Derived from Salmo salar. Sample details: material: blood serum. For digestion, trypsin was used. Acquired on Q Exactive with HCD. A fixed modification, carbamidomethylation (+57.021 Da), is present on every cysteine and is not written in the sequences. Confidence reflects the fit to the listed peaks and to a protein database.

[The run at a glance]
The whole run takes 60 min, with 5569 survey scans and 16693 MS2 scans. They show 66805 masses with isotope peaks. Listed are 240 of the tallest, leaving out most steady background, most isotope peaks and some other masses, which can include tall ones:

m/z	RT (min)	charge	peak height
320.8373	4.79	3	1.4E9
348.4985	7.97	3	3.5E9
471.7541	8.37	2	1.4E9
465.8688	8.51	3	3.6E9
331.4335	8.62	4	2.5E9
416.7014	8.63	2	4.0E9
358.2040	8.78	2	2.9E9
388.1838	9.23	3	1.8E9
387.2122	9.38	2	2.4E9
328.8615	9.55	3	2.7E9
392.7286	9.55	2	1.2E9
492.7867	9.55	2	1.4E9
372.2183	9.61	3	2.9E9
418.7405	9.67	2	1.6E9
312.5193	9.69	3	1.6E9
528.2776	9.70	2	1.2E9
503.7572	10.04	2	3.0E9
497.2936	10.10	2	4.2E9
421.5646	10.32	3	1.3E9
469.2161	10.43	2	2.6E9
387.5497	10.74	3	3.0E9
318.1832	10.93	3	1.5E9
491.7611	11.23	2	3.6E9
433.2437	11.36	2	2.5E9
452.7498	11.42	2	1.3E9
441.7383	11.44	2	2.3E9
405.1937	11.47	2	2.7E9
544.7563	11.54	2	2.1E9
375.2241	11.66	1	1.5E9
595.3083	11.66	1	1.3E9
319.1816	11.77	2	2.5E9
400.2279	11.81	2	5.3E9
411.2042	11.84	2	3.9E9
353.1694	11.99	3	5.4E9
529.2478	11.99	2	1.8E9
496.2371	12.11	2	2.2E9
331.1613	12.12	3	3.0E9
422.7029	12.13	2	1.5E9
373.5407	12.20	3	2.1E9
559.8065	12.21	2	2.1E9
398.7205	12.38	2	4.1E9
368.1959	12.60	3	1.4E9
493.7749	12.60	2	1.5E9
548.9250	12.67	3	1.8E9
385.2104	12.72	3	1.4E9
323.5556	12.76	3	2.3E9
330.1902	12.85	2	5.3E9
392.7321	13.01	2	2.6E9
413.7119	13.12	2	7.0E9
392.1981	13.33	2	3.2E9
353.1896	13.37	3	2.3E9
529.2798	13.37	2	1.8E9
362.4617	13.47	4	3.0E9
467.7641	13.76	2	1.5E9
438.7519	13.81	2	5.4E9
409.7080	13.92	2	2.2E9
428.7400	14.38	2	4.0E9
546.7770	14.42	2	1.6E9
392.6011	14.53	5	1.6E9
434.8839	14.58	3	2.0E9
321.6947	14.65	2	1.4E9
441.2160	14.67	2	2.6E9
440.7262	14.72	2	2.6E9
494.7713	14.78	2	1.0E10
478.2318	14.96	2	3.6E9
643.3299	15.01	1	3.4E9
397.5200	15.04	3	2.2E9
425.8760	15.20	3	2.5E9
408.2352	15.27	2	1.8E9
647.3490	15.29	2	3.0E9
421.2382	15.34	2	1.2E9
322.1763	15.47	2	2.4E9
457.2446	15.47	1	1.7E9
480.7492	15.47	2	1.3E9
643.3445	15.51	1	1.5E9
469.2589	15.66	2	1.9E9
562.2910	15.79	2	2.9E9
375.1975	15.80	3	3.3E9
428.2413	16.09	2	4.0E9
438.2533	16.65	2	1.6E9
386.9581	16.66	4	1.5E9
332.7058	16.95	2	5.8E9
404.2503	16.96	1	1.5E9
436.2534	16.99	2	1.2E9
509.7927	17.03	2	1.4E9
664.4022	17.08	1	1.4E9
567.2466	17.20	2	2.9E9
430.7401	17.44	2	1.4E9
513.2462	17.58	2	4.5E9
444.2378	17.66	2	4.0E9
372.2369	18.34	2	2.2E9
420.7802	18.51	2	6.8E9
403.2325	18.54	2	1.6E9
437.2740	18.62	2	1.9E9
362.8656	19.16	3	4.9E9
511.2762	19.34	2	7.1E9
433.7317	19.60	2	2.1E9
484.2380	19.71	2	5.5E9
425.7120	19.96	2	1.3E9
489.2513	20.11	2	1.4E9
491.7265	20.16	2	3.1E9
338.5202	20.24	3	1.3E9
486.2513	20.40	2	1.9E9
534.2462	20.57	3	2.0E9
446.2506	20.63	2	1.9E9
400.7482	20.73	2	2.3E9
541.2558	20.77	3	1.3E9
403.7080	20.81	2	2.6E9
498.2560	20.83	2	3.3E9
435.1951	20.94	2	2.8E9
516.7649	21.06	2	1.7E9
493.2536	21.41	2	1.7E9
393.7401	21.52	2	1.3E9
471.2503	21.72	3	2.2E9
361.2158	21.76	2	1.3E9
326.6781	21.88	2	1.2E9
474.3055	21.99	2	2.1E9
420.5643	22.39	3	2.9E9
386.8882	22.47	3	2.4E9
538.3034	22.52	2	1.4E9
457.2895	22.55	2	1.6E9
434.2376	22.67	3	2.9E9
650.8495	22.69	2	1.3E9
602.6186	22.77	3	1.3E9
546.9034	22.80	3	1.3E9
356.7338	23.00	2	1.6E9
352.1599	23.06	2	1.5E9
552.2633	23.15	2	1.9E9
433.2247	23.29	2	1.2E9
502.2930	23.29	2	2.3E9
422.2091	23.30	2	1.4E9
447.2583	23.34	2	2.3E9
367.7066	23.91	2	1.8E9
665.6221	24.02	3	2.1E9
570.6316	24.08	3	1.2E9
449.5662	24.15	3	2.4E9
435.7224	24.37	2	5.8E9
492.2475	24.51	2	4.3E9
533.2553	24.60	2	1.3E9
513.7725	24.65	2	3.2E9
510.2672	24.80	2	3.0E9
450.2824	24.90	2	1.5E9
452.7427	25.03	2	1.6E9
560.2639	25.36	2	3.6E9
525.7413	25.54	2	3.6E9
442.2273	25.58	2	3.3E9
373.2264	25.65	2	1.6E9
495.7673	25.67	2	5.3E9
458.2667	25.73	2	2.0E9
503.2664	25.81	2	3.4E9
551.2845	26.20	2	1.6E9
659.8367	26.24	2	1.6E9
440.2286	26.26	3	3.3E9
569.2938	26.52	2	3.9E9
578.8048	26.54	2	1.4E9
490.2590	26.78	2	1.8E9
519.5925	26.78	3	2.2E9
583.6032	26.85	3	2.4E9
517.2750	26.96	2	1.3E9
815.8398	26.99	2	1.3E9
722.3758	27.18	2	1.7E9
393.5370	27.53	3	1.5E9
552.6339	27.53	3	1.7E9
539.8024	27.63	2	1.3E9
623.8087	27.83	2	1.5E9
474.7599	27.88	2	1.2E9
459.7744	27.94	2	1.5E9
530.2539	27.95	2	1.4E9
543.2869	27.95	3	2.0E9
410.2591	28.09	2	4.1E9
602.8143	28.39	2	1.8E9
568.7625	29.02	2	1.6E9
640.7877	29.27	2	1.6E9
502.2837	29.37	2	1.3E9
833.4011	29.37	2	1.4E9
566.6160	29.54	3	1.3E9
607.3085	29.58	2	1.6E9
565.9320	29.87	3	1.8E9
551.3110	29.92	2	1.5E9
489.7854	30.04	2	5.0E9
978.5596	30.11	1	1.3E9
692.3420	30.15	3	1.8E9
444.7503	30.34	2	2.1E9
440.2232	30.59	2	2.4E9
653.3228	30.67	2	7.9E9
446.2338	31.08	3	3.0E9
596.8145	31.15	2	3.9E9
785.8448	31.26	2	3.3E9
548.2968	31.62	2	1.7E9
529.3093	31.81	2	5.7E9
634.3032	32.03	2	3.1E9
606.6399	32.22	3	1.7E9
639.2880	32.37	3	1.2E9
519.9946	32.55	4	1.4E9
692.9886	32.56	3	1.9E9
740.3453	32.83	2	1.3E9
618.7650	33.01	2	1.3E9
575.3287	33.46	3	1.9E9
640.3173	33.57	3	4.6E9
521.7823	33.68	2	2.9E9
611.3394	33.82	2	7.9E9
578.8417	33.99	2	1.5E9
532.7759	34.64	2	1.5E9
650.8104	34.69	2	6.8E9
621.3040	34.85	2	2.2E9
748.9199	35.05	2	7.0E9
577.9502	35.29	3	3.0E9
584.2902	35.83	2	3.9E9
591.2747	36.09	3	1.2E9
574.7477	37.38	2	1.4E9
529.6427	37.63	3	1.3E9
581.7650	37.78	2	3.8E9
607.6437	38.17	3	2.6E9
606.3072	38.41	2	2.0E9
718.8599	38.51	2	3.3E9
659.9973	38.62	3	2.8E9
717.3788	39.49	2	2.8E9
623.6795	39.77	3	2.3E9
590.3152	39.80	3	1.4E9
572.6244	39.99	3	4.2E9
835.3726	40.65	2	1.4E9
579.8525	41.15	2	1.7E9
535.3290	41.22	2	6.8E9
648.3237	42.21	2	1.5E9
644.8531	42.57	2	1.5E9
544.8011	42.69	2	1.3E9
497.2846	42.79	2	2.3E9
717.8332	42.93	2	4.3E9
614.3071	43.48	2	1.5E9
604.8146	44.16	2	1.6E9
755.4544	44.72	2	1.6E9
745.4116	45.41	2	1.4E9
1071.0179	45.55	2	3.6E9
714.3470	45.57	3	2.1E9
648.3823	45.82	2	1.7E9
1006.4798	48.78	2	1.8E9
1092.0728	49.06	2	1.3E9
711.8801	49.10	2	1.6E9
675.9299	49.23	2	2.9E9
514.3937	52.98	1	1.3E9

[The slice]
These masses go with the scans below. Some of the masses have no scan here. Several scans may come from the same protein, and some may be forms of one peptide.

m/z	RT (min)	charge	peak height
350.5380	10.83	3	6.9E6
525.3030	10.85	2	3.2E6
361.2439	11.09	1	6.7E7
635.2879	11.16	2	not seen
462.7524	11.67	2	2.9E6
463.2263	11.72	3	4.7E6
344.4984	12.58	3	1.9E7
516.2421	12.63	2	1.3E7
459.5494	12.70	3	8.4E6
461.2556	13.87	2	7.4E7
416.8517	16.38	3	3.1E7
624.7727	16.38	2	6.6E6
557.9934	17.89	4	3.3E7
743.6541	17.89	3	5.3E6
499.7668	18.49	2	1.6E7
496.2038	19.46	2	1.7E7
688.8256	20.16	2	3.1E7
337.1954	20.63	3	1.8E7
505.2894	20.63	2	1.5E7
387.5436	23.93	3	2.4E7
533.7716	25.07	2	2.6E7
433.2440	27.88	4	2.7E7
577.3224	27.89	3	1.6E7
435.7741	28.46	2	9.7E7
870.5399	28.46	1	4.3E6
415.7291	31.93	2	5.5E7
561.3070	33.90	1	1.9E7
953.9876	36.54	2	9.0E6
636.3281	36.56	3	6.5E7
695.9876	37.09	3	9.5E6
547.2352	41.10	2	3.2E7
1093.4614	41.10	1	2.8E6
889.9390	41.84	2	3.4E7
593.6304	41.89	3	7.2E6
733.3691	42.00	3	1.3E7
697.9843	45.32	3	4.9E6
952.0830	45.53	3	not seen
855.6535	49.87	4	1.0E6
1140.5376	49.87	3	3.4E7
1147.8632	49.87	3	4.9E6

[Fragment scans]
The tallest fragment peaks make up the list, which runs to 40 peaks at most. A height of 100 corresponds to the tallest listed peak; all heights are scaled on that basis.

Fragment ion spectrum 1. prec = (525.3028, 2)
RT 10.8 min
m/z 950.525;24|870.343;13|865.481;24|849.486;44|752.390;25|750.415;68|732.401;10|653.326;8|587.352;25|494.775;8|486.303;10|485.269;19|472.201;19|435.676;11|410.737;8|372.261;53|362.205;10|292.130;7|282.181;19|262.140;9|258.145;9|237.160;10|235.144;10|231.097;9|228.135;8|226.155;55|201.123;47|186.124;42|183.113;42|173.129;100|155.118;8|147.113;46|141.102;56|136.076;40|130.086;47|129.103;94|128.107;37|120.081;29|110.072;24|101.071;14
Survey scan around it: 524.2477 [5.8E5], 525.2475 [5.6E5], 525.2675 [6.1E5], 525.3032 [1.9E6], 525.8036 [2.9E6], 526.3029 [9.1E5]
Plausible peptides:
#1 VTVYTNPKK (99%)
Source protein: Leukocyte cell-derived chemotaxin-2 isoform X1 (LOC106604583, A0A1S3RSY3)
Explained peaks:
129.103	y1-H2O
130.086	y1-NH3
136.076	immonium Y
147.113	y1
173.129	a2
183.113	b2-H2O
201.123	b2
226.155	internal PK
235.144	y4-NH3++
282.181	b3-H2O
372.261	y3
486.303	y4
587.352	y5
732.401	y6-H2O
750.415	y6
849.486	y7
950.525	y8

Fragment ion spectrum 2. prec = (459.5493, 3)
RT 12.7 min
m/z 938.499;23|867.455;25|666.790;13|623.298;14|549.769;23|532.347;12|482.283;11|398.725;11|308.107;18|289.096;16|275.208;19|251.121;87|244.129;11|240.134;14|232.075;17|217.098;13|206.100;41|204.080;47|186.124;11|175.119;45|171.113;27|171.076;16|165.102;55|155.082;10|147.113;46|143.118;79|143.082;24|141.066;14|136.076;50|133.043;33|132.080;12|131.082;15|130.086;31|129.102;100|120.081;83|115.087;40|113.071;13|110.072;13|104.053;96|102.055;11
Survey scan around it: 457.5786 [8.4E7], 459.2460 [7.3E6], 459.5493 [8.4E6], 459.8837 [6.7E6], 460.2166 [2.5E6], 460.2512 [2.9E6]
Plausible peptides:
#1 MFCAGYDKEKK (99%)
Source protein: coagulation factor Xa (f10, A0A1S3MXE9)
Explained peaks:
102.055	immonium E
104.053	immonium M
120.081	immonium F
129.102	y1-H2O
130.086	y1-NH3
133.043	immonium C(cam)
136.076	immonium Y
147.113	y1
204.080	internal CA-CO
232.075	internal CA
244.129	internal DK
251.121	a2
275.208	y2
289.096	internal CAG
308.107	internal FC
532.347	y4
549.769	y9++
623.298	y10++
867.455	y7
938.499	y8

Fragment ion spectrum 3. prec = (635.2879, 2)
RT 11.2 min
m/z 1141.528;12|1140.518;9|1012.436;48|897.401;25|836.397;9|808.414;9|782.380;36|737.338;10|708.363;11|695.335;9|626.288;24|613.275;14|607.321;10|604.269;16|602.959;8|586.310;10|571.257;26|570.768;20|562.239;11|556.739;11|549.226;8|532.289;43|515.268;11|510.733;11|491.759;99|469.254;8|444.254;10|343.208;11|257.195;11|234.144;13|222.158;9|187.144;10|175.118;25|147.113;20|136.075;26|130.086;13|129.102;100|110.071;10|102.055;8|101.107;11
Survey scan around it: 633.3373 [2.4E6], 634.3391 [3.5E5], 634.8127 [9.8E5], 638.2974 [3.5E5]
Plausible peptides: none found

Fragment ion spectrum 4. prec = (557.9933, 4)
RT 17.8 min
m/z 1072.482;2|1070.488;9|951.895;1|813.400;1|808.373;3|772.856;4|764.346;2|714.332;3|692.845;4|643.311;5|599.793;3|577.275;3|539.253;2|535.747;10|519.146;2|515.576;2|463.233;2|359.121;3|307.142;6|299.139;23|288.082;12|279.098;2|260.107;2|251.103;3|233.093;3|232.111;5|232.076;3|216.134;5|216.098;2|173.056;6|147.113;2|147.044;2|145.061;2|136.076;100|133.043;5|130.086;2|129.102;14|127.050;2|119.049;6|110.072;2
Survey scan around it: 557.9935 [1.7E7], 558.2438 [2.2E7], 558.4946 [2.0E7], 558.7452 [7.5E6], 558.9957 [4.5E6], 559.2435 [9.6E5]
Plausible peptides:
#1 YYDGDACVSKPCVHNGVCK (99%)
Source protein: coagulation factor Xa (f10, A0A1S3MXE9)
Explained peaks:
110.072	immonium H
129.102	y1-H2O
130.086	y1-NH3
133.043	immonium C(cam)
136.076	immonium Y
145.061	internal DG-CO
147.113	y1
173.056	internal DG
216.134	internal SK
232.076	internal AC
232.111	internal CV-CO
251.103	internal YD-CO
260.107	internal CV
279.098	internal YD
288.082	internal DGD
299.139	a2
307.142	y2
359.121	internal DGDA
463.233	y4
515.576	y13+++
535.747	y9++
539.253	y14+++
577.275	y5
599.793	y10++
643.311	y11++
692.845	y12++
714.332	y6
764.346	y13-NH3++
772.856	y13++
808.373	y14++
813.400	y7
1070.488	y9

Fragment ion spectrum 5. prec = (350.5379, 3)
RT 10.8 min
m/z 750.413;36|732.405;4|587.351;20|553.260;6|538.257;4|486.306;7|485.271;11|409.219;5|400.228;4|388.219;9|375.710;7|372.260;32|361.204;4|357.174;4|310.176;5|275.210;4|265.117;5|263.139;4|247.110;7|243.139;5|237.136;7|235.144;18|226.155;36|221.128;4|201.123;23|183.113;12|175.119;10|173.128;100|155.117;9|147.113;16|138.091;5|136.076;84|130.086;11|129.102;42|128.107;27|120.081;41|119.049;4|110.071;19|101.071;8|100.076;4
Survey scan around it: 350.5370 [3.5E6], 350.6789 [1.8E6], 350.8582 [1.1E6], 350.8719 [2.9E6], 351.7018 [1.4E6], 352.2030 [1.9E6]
Same neutral mass as scan 1, at another charge and at about the same time. Recurring here: scan 1's b2, y1, y3, y4, y5 and y6.
Plausible peptides:
#1 VTVYTNPKK (99%)
Source protein: Leukocyte cell-derived chemotaxin-2 isoform X1 (LOC106604583, A0A1S3RSY3)
Explained peaks:
129.102	y1-H2O
130.086	y1-NH3
136.076	immonium Y
147.113	y1
173.128	a2
183.113	b2-H2O
201.123	b2
226.155	internal PK
235.144	y4-NH3++
247.110	internal YT-H2O
263.139	internal VY
265.117	internal YT
275.210	y2
372.260	y3
375.710	y6++
486.306	y4
587.351	y5
732.405	y6-H2O
750.413	y6

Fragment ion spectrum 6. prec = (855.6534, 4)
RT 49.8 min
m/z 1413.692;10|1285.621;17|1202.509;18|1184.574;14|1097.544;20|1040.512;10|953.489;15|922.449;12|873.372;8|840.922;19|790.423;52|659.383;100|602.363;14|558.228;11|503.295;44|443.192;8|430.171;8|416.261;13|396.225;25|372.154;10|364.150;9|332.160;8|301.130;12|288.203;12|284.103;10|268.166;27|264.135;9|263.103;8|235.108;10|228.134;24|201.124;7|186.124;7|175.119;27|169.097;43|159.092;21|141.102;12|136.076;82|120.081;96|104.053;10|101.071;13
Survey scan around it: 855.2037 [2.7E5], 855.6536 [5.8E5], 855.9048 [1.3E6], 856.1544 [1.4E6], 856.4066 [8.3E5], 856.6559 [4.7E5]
Plausible peptides:
#1 WNEQGGNSLTDFVQYPAVQTSGSYMGVSQLR (99%)
Source protein: LOW QUALITY PROTEIN: uncharacterized protein (LOC106601675, A0ABM3EK03)
Explained peaks:
101.071	immonium Q
104.053	immonium M
120.081	immonium F
136.076	immonium Y
141.102	internal PA-CO
159.092	immonium W
169.097	internal PA
175.119	y1
201.124	internal SL
228.134	internal VQ
235.108	internal DF-CO
263.103	internal DF
268.166	internal PAV
284.103	b2-NH3
288.203	y2
301.130	b2
332.160	internal YPA
364.150	internal TDF
372.154	internal NEQ
396.225	internal PAVQ
416.261	y3
430.171	b3
503.295	y4
558.228	b4
602.363	y5
659.383	y6
790.423	y7
840.922	y16++
922.449	y17++
953.489	y8
1040.512	y9
1097.544	y10
1184.574	y11
1202.509	b11
1285.621	y12
1413.692	y13

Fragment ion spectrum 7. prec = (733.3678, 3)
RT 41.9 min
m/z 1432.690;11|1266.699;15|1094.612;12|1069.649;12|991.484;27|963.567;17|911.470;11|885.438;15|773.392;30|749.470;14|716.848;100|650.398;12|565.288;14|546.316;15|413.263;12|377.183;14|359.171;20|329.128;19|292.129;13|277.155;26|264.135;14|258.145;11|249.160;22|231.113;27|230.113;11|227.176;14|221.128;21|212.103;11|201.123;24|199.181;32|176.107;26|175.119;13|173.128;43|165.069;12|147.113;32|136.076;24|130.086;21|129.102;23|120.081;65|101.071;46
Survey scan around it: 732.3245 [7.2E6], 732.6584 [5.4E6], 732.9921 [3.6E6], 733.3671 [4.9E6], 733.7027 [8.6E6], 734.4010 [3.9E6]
Plausible peptides:
#1 FTQYILPACLPERDFAEK (90%)
Source protein: coagulation factor Xa (f10, A0A1S3MXE9)
Explained peaks:
101.071	immonium Q
120.081	immonium F
129.102	y1-H2O
130.086	y1-NH3
136.076	immonium Y
147.113	y1
199.181	internal IL-CO
212.103	internal TQ-H2O
221.128	a2
227.176	internal IL
230.113	internal TQ
231.113	b2-H2O
249.160	internal YI-CO
258.145	y2-H2O
264.135	internal QY-CO
277.155	internal YI
292.129	internal QY
329.128	internal PAC
359.171	b3-H2O
377.183	b3
716.848	y12++
773.392	y13++
911.470	y15++
991.484	y8
1432.690	y12

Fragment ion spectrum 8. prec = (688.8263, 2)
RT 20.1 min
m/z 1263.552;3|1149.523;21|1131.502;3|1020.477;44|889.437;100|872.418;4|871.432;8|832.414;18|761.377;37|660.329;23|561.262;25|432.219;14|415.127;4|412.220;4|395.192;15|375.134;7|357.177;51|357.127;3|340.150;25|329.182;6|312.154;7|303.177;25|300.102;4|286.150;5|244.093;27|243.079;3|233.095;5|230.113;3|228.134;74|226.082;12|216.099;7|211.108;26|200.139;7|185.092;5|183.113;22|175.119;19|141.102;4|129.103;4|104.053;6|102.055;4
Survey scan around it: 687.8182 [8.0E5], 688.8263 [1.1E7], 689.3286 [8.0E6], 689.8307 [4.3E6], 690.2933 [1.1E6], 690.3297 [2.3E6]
Plausible peptides:
#1 LNEMGATVEEQR (99%)
Source protein: Heavy metal-binding protein HIP isoform X1 (LOC123743801, A0ABM3F4X4)
Explained peaks:
102.055	immonium E
104.053	immonium M
175.119	y1
200.139	a2
211.108	b2-NH3
216.099	internal NE-CO
226.082	internal NE-H2O
228.134	b2
230.113	internal GAT
244.093	internal NE
286.150	y2-NH3
303.177	y2
329.182	a3
340.150	b3-NH3
357.177	b3
375.134	internal NEM
432.219	y3
561.262	y4
660.329	y5
761.377	y6
832.414	y7
871.432	y8-H2O
872.418	y8-NH3
889.437	y8
1020.477	y9
1131.502	y10-H2O
1149.523	y10
1263.552	y11

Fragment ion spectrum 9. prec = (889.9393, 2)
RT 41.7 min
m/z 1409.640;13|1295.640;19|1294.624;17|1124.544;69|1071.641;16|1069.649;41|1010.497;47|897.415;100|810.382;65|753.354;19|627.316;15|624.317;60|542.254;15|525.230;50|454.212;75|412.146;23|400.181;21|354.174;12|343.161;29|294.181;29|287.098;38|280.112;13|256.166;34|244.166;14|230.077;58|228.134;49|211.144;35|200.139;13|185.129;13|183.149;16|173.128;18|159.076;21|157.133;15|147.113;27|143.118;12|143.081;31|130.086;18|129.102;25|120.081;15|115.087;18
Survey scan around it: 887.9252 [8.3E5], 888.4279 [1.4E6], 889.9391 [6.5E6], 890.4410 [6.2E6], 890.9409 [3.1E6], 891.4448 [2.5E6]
Plausible peptides:
#1 AAINDGINLSGEGLCFK (99%)
Source protein: Leukocyte cell-derived chemotaxin-2 isoform X1 (LOC106604583, A0A1S3RSY3)
Explained peaks:
115.087	a2
120.081	immonium F
129.102	y1-H2O
130.086	y1-NH3
143.081	b2
147.113	y1
157.133	internal AI-CO
185.129	internal AI
200.139	internal IN-CO
228.134	internal IN
230.077	internal ND
256.166	b3
287.098	internal NDG
294.181	y2
343.161	internal IND
400.181	internal INDG
454.212	y3
525.230	b6-NH3
542.254	b6
624.317	y5
753.354	y6
810.382	y7
897.415	y8
1010.497	y9
1124.544	y10

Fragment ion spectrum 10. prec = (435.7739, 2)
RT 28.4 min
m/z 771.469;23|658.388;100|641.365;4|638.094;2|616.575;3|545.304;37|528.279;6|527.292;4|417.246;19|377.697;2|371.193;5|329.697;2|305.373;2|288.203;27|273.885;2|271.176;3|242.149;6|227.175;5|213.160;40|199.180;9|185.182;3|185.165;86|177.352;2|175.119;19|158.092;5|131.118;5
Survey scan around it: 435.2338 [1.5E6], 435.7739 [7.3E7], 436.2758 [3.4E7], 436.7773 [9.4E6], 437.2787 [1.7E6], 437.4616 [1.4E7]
Plausible peptides:
#1 VLLQELR (99%)
Source protein: Heavy metal-binding protein HIP isoform X1 (LOC123743801, A0ABM3F4X4)
Explained peaks:
158.092	y1-NH3
175.119	y1
185.165	a2
199.180	internal LL-CO
213.160	b2
227.175	internal LL
242.149	internal LQ
271.176	y2-NH3
288.203	y2
329.697	y5++
371.193	internal LQE
417.246	y3
527.292	y4-H2O
528.279	y4-NH3
545.304	y4
641.365	y5-NH3
658.388	y5
771.469	y6

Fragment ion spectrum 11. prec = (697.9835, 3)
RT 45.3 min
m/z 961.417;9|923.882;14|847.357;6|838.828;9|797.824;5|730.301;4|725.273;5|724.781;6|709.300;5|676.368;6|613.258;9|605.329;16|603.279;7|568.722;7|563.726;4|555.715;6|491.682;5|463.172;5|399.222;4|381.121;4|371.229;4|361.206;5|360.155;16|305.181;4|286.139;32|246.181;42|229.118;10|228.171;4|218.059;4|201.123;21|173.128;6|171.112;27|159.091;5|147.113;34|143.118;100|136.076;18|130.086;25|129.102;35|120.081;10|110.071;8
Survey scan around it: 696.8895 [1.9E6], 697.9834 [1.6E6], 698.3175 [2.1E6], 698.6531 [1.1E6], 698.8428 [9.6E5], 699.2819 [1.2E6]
Plausible peptides:
#1 GIDIVCNDGATVYAPFDVK and a calcium ion in place of two protons (+37.947 Da), position not fixed by the fragments (45%)
#2 GLDIVCNDGATVYAPFDVK with a calcium ion in place of two protons (+37.947 Da) (unlocalised) (45%)
Source protein: Leukocyte cell-derived chemotaxin-2 isoform X1 (LOC106604583, A0A1S3RSY3)
Explained peaks for the first candidate:
120.081	immonium F
129.102	y1-H2O
130.086	y1-NH3
136.076	immonium Y
143.118	a2
147.113	y1
171.112	b2
173.128	internal TV-CO
201.123	internal TV
228.171	y2-H2O
229.118	internal ID
246.181	y2
286.139	b3
360.155	internal PFD
361.206	y3
371.229	a4
399.222	b4
605.329	y5
676.368	y6
709.300	y13-NH3++
797.824	y14++
847.357	y15++
961.417	y17++

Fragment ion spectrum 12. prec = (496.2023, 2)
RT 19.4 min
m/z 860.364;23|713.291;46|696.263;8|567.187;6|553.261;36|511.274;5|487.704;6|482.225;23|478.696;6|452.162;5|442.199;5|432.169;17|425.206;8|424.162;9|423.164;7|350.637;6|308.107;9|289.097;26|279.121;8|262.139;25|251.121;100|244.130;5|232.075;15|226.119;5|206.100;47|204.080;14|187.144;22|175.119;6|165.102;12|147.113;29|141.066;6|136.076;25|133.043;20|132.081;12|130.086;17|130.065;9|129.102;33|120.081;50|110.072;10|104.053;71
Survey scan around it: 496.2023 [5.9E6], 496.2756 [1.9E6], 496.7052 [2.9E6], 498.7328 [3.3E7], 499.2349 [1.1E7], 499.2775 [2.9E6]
Relative to scan 2, the neutral mass is about 385.24 Da lighter. The peaks in common include that scan's y1. Moved by the same mass: scan 2's y7 to 482.225 (y4 here), y8 to 553.261 (y5 here).
Plausible peptides:
#1 MFCAGYDK (99%)
Source protein: coagulation factor Xa (f10, A0A1S3MXE9)
Explained peaks:
104.053	immonium M
120.081	immonium F
129.102	y1-H2O
130.086	y1-NH3
133.043	immonium C(cam)
136.076	immonium Y
147.113	y1
204.080	internal CA-CO
232.075	internal CA
244.130	y2-H2O
251.121	a2
262.139	y2
279.121	b2
289.097	internal CAG
308.107	internal FC
425.206	y3
452.162	internal CAGY
482.225	y4
553.261	y5
696.263	y6-NH3
713.291	y6
860.364	y7

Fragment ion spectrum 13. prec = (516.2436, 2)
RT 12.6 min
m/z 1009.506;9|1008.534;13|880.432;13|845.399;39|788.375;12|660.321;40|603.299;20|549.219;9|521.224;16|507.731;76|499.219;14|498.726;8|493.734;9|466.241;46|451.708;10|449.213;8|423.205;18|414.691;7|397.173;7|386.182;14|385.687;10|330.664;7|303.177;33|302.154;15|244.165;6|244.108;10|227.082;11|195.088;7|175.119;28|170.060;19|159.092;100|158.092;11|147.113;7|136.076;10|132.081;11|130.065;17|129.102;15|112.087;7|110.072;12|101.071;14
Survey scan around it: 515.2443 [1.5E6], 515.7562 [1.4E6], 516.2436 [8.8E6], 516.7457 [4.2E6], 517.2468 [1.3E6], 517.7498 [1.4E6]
Plausible peptides:
#1 WGQGHYGAR (99%)
Source protein: a variant or close relative of Leukocyte cell-derived chemotaxin-2 isoform X1 (LOC106604583, A0A1S3RSY3)
Explained peaks:
101.071	immonium Q
110.072	immonium H
112.087	immonium R-NH3
136.076	immonium Y
158.092	y1-NH3
159.092	immonium W
175.119	y1
195.088	internal GH
244.108	b2
302.154	y5++
303.177	y3
330.664	y6++
386.182	y7-NH3++
414.691	y8-NH3++
423.205	y8++
449.213	y4-NH3
466.241	y4
507.731	p-NH3++
549.219	b5-NH3
603.299	y5
660.321	y6
788.375	y7
845.399	y8

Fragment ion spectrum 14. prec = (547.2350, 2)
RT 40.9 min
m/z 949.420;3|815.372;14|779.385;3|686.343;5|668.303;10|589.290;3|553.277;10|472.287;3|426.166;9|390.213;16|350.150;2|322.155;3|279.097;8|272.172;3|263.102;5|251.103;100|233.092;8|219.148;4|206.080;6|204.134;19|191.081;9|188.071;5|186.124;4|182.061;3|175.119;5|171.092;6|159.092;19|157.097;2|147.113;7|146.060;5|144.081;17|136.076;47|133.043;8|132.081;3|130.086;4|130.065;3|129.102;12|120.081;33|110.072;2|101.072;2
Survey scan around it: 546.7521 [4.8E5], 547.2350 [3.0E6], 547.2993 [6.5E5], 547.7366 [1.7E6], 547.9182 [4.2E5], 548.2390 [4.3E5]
Plausible peptides:
#1 DYFDYWGK (99%)
Source protein: LOW QUALITY PROTEIN: uncharacterized protein (LOC106601675, A0ABM3EK03)
Explained peaks:
120.081	immonium F
129.102	y1-H2O
130.086	y1-NH3
136.076	immonium Y
147.113	y1
159.092	immonium W
186.124	y2-H2O
204.134	y2
251.103	a2
263.102	internal FD
279.097	b2
322.155	internal YW-CO
350.150	internal YW
390.213	y3
426.166	b3
553.277	y4
668.303	y5
815.372	y6

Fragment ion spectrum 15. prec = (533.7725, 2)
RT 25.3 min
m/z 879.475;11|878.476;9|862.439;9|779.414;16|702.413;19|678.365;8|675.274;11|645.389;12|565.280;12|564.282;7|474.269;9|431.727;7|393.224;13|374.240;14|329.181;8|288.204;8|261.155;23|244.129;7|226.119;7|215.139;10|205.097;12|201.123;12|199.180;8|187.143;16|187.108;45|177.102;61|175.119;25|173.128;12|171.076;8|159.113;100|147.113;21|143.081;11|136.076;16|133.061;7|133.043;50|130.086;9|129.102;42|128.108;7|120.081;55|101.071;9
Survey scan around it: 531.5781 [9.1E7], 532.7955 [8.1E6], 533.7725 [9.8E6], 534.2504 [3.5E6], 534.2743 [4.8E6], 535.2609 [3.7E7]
Plausible peptides:
#1 GFCGGTILNK (99%)
Source protein: coagulation factor Xa (f10, A0A1S3MXE9)
Explained peaks:
120.081	immonium F
129.102	y1-H2O
130.086	y1-NH3
133.043	immonium C(cam)
147.113	y1
177.102	a2
205.097	b2
244.129	y2-NH3
261.155	y2
329.181	internal GGTI
374.240	y3
431.727	y8++
645.389	y6
702.413	y7
862.439	y8

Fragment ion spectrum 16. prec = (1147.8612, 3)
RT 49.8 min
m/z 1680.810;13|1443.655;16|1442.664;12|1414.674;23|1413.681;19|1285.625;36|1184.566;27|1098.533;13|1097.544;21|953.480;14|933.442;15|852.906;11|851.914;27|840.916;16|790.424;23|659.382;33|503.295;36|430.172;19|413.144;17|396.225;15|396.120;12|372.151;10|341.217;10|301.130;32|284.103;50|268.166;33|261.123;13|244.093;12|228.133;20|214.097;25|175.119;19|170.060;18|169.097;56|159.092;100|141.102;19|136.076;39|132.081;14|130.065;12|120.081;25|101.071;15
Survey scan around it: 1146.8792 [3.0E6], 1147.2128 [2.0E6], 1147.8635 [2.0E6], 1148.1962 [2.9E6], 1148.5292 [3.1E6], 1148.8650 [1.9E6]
Plausible peptides:
#1 WNEQGGNSLTDFVQYPAVQTSGSYMGVSQLR plus a sodium ion in place of a proton (+21.982 Da), site not determined (40%)
Source protein: LOW QUALITY PROTEIN: uncharacterized protein (LOC106601675, A0ABM3EK03), if the peptide is right
Explained peaks:
101.071	immonium Q
120.081	immonium F
136.076	immonium Y
141.102	internal PA-CO
159.092	immonium W
169.097	internal PA
175.119	y1
228.133	internal VQ
244.093	internal NE
261.123	internal YP
268.166	internal PAV
284.103	b2-NH3
301.130	b2
372.151	internal NEQ
396.225	internal PAVQ
413.144	b3-NH3
430.172	b3
503.295	y4
659.382	y6
790.424	y7
840.916	y16++
953.480	y8
1097.544	y10
1184.566	y11
1285.625	y12
1413.681	y13
1414.674	y13 M+1
1442.664	y27++
1680.810	y16

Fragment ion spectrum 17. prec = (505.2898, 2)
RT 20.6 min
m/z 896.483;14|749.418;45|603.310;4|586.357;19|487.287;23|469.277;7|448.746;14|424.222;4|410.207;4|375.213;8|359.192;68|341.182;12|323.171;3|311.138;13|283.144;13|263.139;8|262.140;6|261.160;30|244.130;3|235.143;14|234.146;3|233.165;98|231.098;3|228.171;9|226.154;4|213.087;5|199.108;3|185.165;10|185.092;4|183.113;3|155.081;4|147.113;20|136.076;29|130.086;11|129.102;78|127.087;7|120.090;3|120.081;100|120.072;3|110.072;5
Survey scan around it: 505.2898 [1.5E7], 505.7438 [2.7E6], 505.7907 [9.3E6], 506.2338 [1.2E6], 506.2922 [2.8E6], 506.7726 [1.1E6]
Plausible peptides:
#1 LFYVKPDK (99%)
Source protein: a variant or close relative of Leukocyte cell-derived chemotaxin-2 isoform X1 (LOC106604583, A0A1S3RSY3)
Explained peaks:
120.081	immonium F
129.102	y1-H2O
130.086	y1-NH3
136.076	immonium Y
147.113	y1
185.092	internal PD-CO
213.087	internal PD
226.154	internal KP
228.171	internal VK
233.165	a2
235.143	y4-H2O++
244.130	y2-H2O
261.160	b2
262.140	y2
263.139	internal YV
283.144	internal FY-CO
311.138	internal FY
341.182	y3-H2O
359.192	y3
375.213	y6++
410.207	internal FYV
424.222	b3
448.746	y7++
469.277	y4-H2O
487.287	y4
586.357	y5
749.418	y6
896.483	y7

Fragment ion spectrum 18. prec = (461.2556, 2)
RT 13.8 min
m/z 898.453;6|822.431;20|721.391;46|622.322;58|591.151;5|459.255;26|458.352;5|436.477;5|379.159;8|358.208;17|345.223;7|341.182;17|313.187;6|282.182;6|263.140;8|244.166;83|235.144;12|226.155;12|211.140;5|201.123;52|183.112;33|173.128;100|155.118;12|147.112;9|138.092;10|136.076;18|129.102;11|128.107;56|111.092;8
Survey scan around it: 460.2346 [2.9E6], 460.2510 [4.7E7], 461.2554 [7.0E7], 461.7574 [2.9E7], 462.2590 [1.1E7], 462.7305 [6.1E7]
Relative to scan 1, this peptide measures about 128.09 Da lighter. Recurring here: that scan's b2 and y1. Moved by the same mass: that scan's y3 to 244.166 (y2 here), y4 to 358.208 (y3 here), y5 to 459.255 (y4 here), y6 to 622.322 (y5 here), y7 to 721.391 (y6 here).
Plausible peptides:
#1 VTVYTNPK (99%)
Source protein: Leukocyte cell-derived chemotaxin-2 isoform X1 (LOC106604583, A0A1S3RSY3)
Explained peaks:
129.102	y1-H2O
136.076	immonium Y
147.112	y1
173.128	a2
183.112	b2-H2O
201.123	b2
226.155	y2-H2O
235.144	internal VY-CO
244.166	y2
263.140	internal VY
282.182	b3-H2O
341.182	y3-NH3
358.208	y3
379.159	internal YTN
459.255	y4
622.322	y5
721.391	y6
822.431	y7

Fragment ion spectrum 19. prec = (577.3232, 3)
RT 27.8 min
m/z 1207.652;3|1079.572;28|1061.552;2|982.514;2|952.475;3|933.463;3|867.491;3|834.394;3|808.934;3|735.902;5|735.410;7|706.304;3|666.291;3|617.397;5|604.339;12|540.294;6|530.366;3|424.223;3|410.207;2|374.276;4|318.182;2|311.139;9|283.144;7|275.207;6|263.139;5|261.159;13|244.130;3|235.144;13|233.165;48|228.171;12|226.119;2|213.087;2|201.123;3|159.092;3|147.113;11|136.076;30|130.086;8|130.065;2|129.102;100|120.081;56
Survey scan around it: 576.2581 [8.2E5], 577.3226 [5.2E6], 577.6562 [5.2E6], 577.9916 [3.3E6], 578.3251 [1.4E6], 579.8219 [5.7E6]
Plausible peptides:
#1 LFYVKPDSYSGVVKK (99%)
Source protein: Leukocyte cell-derived chemotaxin-2 isoform X1 (LOC106604583, A0A1S3RSY3)
Explained peaks:
120.081	immonium F
129.102	y1-H2O
130.086	y1-NH3
136.076	immonium Y
147.113	y1
213.087	internal PD
226.119	internal SGV-H2O
228.171	internal VK
233.165	a2
235.144	internal YV-CO
244.130	internal SGV
261.159	b2
263.139	internal YV
275.207	y2
283.144	internal FY-CO
311.139	internal FY
374.276	y3
410.207	internal FYV
424.223	b3
530.366	y5
540.294	y10++
604.339	y11++
617.397	y6
735.410	y13++
808.934	y14++
867.491	y8
933.463	b8-NH3
982.514	y9
1061.552	y10-H2O
1079.572	y10

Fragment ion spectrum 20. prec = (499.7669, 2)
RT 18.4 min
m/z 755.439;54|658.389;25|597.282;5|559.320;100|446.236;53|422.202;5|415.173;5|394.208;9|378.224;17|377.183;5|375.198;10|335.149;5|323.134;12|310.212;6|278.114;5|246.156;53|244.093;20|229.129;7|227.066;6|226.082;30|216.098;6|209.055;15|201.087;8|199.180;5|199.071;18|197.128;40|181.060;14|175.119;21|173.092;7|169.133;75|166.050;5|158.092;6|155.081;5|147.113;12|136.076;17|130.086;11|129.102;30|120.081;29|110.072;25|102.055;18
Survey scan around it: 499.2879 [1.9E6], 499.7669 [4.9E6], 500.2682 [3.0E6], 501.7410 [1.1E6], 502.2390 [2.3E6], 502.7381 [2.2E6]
Plausible peptides:
#1 ENPVIAEAR (99%)
Source protein: coagulation factor Xa (f10, A0A1S3MXE9)
Explained peaks:
102.055	a1
158.092	y1-NH3
169.133	internal PV-CO
173.092	internal AE-CO
175.119	y1
197.128	internal PV
201.087	internal AE
216.098	a2
226.082	b2-H2O
227.066	b2-NH3
229.129	y2-NH3
244.093	b2
246.156	y2
310.212	internal PVI
323.134	b3-H2O
375.198	y3
378.224	y7++
422.202	b4-H2O
446.236	y4
559.320	y5
658.389	y6
755.439	y7

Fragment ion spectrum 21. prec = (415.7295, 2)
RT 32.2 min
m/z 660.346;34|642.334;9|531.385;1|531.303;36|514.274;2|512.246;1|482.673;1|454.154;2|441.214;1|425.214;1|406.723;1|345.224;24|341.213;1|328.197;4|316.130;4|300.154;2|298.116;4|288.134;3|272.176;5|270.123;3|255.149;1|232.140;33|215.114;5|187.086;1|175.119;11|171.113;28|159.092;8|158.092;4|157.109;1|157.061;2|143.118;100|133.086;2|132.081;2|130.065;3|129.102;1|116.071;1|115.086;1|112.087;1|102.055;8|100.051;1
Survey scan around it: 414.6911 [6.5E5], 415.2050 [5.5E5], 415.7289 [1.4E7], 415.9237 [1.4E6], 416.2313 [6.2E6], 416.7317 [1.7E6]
Plausible peptides:
#1 GLEWIGR (99%)
Source protein: LOW QUALITY PROTEIN: uncharacterized protein (LOC106601675, A0ABM3EK03)
Explained peaks:
102.055	immonium E
112.087	immonium R-NH3
143.118	a2
157.109	y1-H2O
158.092	y1-NH3
159.092	immonium W
171.113	b2
175.119	y1
215.114	y2-NH3
232.140	y2
288.134	internal EW-CO
298.116	internal EW-H2O
300.154	b3
316.130	internal EW
328.197	y3-NH3
345.224	y3
406.723	p-H2O++
514.274	y4-NH3
531.303	y4
642.334	y5-H2O
660.346	y5

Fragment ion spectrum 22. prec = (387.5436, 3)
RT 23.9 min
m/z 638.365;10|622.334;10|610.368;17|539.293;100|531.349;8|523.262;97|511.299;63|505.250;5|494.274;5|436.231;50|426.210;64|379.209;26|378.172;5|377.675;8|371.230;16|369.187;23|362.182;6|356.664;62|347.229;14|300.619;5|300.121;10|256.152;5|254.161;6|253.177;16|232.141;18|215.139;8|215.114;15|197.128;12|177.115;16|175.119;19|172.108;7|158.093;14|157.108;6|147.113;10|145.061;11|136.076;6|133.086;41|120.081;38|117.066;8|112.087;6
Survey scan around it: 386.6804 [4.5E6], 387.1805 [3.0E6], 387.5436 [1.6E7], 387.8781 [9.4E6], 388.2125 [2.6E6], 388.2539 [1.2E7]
Plausible peptides:
#1 RPDGLVSGFGR (99%)
Source protein: coagulation factor Xa (f10, A0A1S3MXE9)
Explained peaks:
112.087	immonium R-NH3
117.066	internal SG-CO
120.081	immonium F
145.061	internal SG
157.108	y1-H2O
158.093	y1-NH3
175.119	y1
215.114	y2-NH3
232.141	y2
254.161	b2
362.182	y3-NH3
369.187	b3
379.209	y3
426.210	b4
436.231	y4
505.250	y5-H2O
511.299	a5
523.262	y5
539.293	b5
610.368	a6
622.334	y6
638.365	b6

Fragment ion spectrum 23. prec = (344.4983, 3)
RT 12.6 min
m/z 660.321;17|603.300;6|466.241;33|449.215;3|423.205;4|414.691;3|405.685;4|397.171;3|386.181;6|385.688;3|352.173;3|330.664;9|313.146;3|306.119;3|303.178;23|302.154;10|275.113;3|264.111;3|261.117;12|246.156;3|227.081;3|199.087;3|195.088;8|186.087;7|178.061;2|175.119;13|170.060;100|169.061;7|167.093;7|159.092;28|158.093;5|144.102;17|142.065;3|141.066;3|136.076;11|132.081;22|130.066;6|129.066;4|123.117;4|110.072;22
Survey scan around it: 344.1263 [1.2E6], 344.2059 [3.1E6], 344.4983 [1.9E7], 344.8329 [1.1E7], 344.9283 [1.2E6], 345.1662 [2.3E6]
The same neutral mass as scan 13, at another charge and at about the same time. Recurring here: that scan's y1, y3, y4, y5, y5++, y6, y6++ and y8++.
Plausible peptides:
#1 WGQGHYGAR (99%)
Source protein: a variant or close relative of Leukocyte cell-derived chemotaxin-2 isoform X1 (LOC106604583, A0A1S3RSY3)
Explained peaks:
110.072	immonium H
129.066	internal GA
136.076	immonium Y
158.093	y1-NH3
159.092	immonium W
167.093	internal GH-CO
175.119	y1
186.087	internal GQ
195.088	internal GH
246.156	y2
275.113	b5-NH3++
302.154	y5++
303.178	y3
330.664	y6++
386.181	y7-NH3++
414.691	y8-NH3++
423.205	y8++
449.215	y4-NH3
466.241	y4
603.300	y5
660.321	y6

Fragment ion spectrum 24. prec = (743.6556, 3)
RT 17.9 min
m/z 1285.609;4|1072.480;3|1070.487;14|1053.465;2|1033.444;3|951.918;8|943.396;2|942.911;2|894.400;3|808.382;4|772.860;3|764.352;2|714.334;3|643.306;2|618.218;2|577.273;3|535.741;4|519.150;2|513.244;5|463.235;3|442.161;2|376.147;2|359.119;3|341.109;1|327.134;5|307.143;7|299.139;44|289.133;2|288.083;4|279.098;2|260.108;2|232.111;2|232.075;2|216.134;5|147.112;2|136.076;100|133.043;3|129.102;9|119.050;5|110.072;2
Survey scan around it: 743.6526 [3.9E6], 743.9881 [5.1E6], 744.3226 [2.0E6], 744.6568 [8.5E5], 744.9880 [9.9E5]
Same neutral mass as scan 4, in a different charge state and at about the same time. Shared peaks include that scan's y4, y5, y6, y9, y9++, y11++, y13++ and y14++.
Plausible peptides:
#1 YYDGDACVSKPCVHNGVCK (99%)
Source protein: coagulation factor Xa (f10, A0A1S3MXE9)
Explained peaks:
110.072	immonium H
129.102	y1-H2O
133.043	immonium C(cam)
136.076	immonium Y
147.112	y1
216.134	internal SK
232.075	internal AC
232.111	internal CV-CO
260.108	internal CV
279.098	internal YD
288.083	internal DGD
289.133	y2-H2O
299.139	a2
307.143	y2
327.134	b2
359.119	internal DGDA
442.161	b3
463.235	y4
535.741	y9++
577.273	y5
643.306	y11++
714.334	y6
764.352	y13-NH3++
772.860	y13++
808.382	y14++
894.400	y16++
942.911	y17-H2O++
943.396	y17-NH3++
951.918	y17++
1033.444	y18++
1053.465	y9-NH3
1070.487	y9
1285.609	y11

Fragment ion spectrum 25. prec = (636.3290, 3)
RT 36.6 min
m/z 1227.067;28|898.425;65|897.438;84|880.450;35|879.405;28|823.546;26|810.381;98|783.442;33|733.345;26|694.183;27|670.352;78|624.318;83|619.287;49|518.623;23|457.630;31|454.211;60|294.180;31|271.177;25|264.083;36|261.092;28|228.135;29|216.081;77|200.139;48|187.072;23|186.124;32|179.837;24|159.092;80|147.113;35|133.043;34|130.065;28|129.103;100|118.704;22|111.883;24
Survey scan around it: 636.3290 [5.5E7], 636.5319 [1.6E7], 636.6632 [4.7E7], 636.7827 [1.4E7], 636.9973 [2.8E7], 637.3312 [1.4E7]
Relative to scan 9, the neutral mass is about 128.10 Da heavier. Shared peaks include scan 9's y1, y2, y3, y5 and y7. Shifted by that mass: that scan's b2 to 271.177 (b3 here), b6 to 670.352 (b7 here).
Plausible peptides:
#1 KAAINDGINLSGEGLCFK (99%)
Source protein: Leukocyte cell-derived chemotaxin-2 isoform X1 (LOC106604583, A0A1S3RSY3)
Explained peaks:
129.103	y1-H2O
133.043	immonium C(cam)
147.113	y1
200.139	b2
271.177	b3
294.180	y2
454.211	y3
624.318	y5
670.352	b7
783.442	b8
810.381	y7
879.405	y8-H2O
880.450	b9-NH3

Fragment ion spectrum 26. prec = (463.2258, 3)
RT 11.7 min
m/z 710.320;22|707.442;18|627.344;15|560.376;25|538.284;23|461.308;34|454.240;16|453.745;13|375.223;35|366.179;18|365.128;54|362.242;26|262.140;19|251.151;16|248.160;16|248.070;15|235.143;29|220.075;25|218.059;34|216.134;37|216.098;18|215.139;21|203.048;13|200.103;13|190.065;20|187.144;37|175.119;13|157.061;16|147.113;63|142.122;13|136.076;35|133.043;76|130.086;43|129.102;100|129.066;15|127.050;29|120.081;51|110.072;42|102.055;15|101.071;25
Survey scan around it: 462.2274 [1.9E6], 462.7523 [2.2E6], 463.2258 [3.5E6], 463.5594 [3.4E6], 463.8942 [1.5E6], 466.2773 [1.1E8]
Plausible peptides:
#1 CSSQAQVEHITK (90%)
Source protein: LOW QUALITY PROTEIN: uncharacterized protein (LOC106601675, A0ABM3EK03)
Explained peaks:
101.071	immonium Q
102.055	immonium E
110.072	immonium H
129.102	y1-H2O
130.086	y1-NH3
133.043	a1
147.113	y1
220.075	a2
248.070	b2
248.160	y2
366.179	internal VEH
627.344	y5
Likely co-fragmented peptide: CGFVVSKK (2+), giving b2 218.059, y3 362.242, b3 365.128, y4 461.308, y5 560.376, y6 707.442

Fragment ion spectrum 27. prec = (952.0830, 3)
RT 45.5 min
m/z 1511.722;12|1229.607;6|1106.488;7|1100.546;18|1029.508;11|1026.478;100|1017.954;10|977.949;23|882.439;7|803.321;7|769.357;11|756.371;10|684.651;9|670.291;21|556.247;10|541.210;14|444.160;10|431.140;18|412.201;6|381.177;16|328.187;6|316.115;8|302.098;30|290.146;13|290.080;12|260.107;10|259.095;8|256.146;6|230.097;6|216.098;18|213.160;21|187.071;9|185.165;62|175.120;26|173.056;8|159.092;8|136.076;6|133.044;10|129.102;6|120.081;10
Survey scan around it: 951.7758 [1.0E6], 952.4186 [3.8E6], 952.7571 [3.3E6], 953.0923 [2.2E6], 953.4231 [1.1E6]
Plausible peptides:
#1 IVDGEECPPGECPWQAFLVNHEDR (90%)
Source protein: coagulation factor Xa (f10, A0A1S3MXE9)
Explained peaks:
120.081	immonium F
133.044	immonium C(cam)
159.092	immonium W
173.056	internal DG
175.120	y1
185.165	a2
187.071	internal GE
213.160	b2
259.095	internal EE
290.080	internal EC
290.146	y2
302.098	internal DGE
316.115	internal GEE
328.187	b3
381.177	internal PPGE
412.201	internal PWQ
431.140	internal DGEE
541.210	internal PPGEC
556.247	y4
670.291	y5
756.371	y12++
769.357	y6
803.321	b7
882.439	y7
977.949	y16++
1017.954	y17-NH3++
1026.478	y17++
1029.508	y8
1100.546	y9
1106.488	y18++
1511.722	y12

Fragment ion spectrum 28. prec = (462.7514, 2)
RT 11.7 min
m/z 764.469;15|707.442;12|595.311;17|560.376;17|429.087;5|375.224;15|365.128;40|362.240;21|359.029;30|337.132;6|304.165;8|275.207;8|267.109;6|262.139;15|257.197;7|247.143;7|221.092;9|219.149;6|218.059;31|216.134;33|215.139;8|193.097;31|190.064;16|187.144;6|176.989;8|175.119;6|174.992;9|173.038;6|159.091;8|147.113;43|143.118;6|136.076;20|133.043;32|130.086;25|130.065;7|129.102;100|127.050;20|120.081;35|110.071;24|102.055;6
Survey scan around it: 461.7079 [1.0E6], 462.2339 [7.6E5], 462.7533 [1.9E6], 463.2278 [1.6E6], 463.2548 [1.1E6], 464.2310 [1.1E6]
Plausible peptides:
#1 CGFVVSKK (99%)
Source protein: coagulation factor Xa (f10, A0A1S3MXE9)
Explained peaks:
120.081	immonium F
129.102	y1-H2O
130.086	y1-NH3
133.043	a1
147.113	y1
190.064	a2
216.134	internal SK
218.059	b2
219.149	internal FV-CO
247.143	internal FV
257.197	y2-H2O
275.207	y2
304.165	internal GFV
337.132	a3
362.240	y3
365.128	b3
560.376	y5
707.442	y6
764.469	y7

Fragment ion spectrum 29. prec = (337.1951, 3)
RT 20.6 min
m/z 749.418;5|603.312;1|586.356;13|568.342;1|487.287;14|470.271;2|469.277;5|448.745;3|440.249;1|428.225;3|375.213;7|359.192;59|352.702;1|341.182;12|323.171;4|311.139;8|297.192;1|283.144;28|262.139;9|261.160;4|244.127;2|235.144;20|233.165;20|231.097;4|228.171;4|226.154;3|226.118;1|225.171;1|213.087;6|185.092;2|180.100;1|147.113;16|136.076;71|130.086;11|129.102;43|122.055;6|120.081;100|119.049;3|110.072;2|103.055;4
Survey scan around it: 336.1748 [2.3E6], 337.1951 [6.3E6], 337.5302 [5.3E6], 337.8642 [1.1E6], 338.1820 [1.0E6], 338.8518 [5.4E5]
The same neutral mass as scan 17, at another charge and at about the same time. The peaks in common include scan 17's y1, y2, y3, y4, y5, y6, y6++ and y7++.
Plausible peptides:
#1 LFYVKPDK (99%)
Source protein: a variant or close relative of Leukocyte cell-derived chemotaxin-2 isoform X1 (LOC106604583, A0A1S3RSY3)
Explained peaks:
120.081	immonium F
129.102	y1-H2O
130.086	y1-NH3
136.076	immonium Y
147.113	y1
180.100	y3++
185.092	internal PD-CO
213.087	internal PD
226.154	internal KP
228.171	internal VK
233.165	a2
235.144	y4-H2O++
244.127	y2-H2O
261.160	b2
262.139	y2
283.144	internal FY-CO
311.139	internal FY
341.182	y3-H2O
359.192	y3
375.213	y6++
440.249	internal VKPD
448.745	y7++
469.277	y4-H2O
487.287	y4
568.342	y5-H2O
586.356	y5
749.418	y6

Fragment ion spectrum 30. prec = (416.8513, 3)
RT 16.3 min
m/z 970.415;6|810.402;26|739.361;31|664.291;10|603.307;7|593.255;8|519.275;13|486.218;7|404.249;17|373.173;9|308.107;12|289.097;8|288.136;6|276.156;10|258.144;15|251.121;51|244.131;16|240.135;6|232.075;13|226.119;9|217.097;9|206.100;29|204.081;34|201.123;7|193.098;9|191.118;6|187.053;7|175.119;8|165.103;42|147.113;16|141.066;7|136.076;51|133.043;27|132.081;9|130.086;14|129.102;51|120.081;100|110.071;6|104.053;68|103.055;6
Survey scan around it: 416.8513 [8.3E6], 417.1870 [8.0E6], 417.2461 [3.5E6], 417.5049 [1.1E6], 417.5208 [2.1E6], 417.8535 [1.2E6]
Relative to scan 2, this peptide measures about 128.09 Da lighter. The peaks in common include scan 2's y1. Shifted by that mass: scan 2's y4 to 404.249 (y3 here), y7 to 739.361 (y6 here), y8 to 810.402 (y7 here).
Plausible peptides:
#1 MFCAGYDKEK (99%)
Source protein: coagulation factor Xa (f10, A0A1S3MXE9)
Explained peaks:
104.053	immonium M
120.081	immonium F
129.102	y1-H2O
130.086	y1-NH3
133.043	immonium C(cam)
136.076	immonium Y
147.113	y1
204.081	internal CA-CO
232.075	internal CA
244.131	internal DK
251.121	a2
258.144	y2-H2O
276.156	y2
289.097	internal CAG
308.107	internal FC
373.173	y9+++
404.249	y3
519.275	y4
739.361	y6
810.402	y7
970.415	y8

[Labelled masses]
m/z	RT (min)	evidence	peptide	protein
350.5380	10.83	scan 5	VTVYTNPKK	Leukocyte cell-derived chemotaxin-2 isoform X1 (A0A1S3RSY3)
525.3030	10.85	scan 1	VTVYTNPKK	Leukocyte cell-derived chemotaxin-2 isoform X1 (A0A1S3RSY3)
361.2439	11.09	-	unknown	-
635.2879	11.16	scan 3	unknown	-
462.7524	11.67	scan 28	CGFVVSKK	f10
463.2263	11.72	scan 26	CSSQAQVEHITK	LOW QUALITY PROTEIN: uncharacterized protein (A0ABM3EK03)
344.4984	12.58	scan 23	WGQGHYGAR	a variant or close relative of Leukocyte cell-derived chemotaxin-2 isoform X1 (A0A1S3RSY3)
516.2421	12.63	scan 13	WGQGHYGAR	a variant or close relative of Leukocyte cell-derived chemotaxin-2 isoform X1 (A0A1S3RSY3)
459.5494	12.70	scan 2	MFCAGYDKEKK	f10
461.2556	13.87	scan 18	VTVYTNPK	Leukocyte cell-derived chemotaxin-2 isoform X1 (A0A1S3RSY3)
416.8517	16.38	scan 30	MFCAGYDKEK	f10
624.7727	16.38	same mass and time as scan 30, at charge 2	MFCAGYDKEK	f10
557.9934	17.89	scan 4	YYDGDACVSKPCVHNGVCK	f10
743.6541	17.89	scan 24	YYDGDACVSKPCVHNGVCK	f10
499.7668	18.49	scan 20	ENPVIAEAR	f10
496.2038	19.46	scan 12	MFCAGYDK	f10
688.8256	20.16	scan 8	LNEMGATVEEQR	Heavy metal-binding protein HIP isoform X1 (A0ABM3F4X4)
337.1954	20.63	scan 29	LFYVKPDK	a variant or close relative of Leukocyte cell-derived chemotaxin-2 isoform X1 (A0A1S3RSY3)
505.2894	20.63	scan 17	LFYVKPDK	a variant or close relative of Leukocyte cell-derived chemotaxin-2 isoform X1 (A0A1S3RSY3)
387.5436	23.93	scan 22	RPDGLVSGFGR	f10
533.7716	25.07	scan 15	GFCGGTILNK	f10
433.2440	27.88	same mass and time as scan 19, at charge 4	LFYVKPDSYSGVVKK	Leukocyte cell-derived chemotaxin-2 isoform X1 (A0A1S3RSY3)
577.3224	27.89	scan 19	LFYVKPDSYSGVVKK	Leukocyte cell-derived chemotaxin-2 isoform X1 (A0A1S3RSY3)
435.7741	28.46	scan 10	VLLQELR	Heavy metal-binding protein HIP isoform X1 (A0ABM3F4X4)
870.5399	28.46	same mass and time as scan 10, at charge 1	VLLQELR	Heavy metal-binding protein HIP isoform X1 (A0ABM3F4X4)
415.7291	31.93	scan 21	GLEWIGR	LOW QUALITY PROTEIN: uncharacterized protein (A0ABM3EK03)
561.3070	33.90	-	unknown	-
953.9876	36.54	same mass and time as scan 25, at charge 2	KAAINDGINLSGEGLCFK	Leukocyte cell-derived chemotaxin-2 isoform X1 (A0A1S3RSY3)
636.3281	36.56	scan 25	KAAINDGINLSGEGLCFK	Leukocyte cell-derived chemotaxin-2 isoform X1 (A0A1S3RSY3)
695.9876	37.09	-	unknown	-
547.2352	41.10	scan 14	DYFDYWGK	LOW QUALITY PROTEIN: uncharacterized protein (A0ABM3EK03)
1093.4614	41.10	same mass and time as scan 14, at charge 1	DYFDYWGK	LOW QUALITY PROTEIN: uncharacterized protein (A0ABM3EK03)
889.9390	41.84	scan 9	AAINDGINLSGEGLCFK	Leukocyte cell-derived chemotaxin-2 isoform X1 (A0A1S3RSY3)
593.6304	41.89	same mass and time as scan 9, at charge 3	AAINDGINLSGEGLCFK	Leukocyte cell-derived chemotaxin-2 isoform X1 (A0A1S3RSY3)
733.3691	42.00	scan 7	FTQYILPACLPERDFAEK	f10
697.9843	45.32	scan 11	GIDIVCNDGATVYAPFDVK, carrying a calcium ion in place of two protons (+37.947 Da) at an undetermined site (I or L uncertain)	Leukocyte cell-derived chemotaxin-2 isoform X1 (A0A1S3RSY3)
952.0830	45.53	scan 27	IVDGEECPPGECPWQAFLVNHEDR	f10
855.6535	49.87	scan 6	WNEQGGNSLTDFVQYPAVQTSGSYMGVSQLR	LOW QUALITY PROTEIN: uncharacterized protein (A0ABM3EK03)
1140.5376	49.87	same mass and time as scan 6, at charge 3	WNEQGGNSLTDFVQYPAVQTSGSYMGVSQLR	LOW QUALITY PROTEIN: uncharacterized protein (A0ABM3EK03)
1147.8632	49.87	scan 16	WNEQGGNSLTDFVQYPAVQTSGSYMGVSQLR with a sodium ion in place of a proton (+21.982 Da); the site is not settled (only a guess)	LOW QUALITY PROTEIN: uncharacterized protein (A0ABM3EK03), if the peptide is right

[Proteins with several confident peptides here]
- Scans 1, 5, 9, 11, 13, 17, 18, 19, 23, 25 and 29: 8 peptides of Leukocyte cell-derived chemotaxin-2 isoform X1 (LOC106604583, A0A1S3RSY3) or of its close relatives.
- Scans 2, 4, 7, 12, 15, 20, 22, 24, 27, 28 and 30: 10 peptides of coagulation factor Xa (f10, A0A1S3MXE9). These scans cover residues 81-99, 169-176, 224-232, 237-270, 336-353, 358-368 and 404-414 of its 493 residues.
- Scans 6, 14, 21 and 26: 4 peptides of LOW QUALITY PROTEIN: uncharacterized protein (LOC106601675, A0ABM3EK03). These scans cover residues 59-65, 119-126, 174-204 and 2260-2271 of its 2529 residues. Scan 16 may belong here too.
- Scans 8 and 10: 2 peptides of Heavy metal-binding protein HIP isoform X1 (LOC123743801, A0ABM3F4X4). These scans cover residues 65-83 of its 268 residues.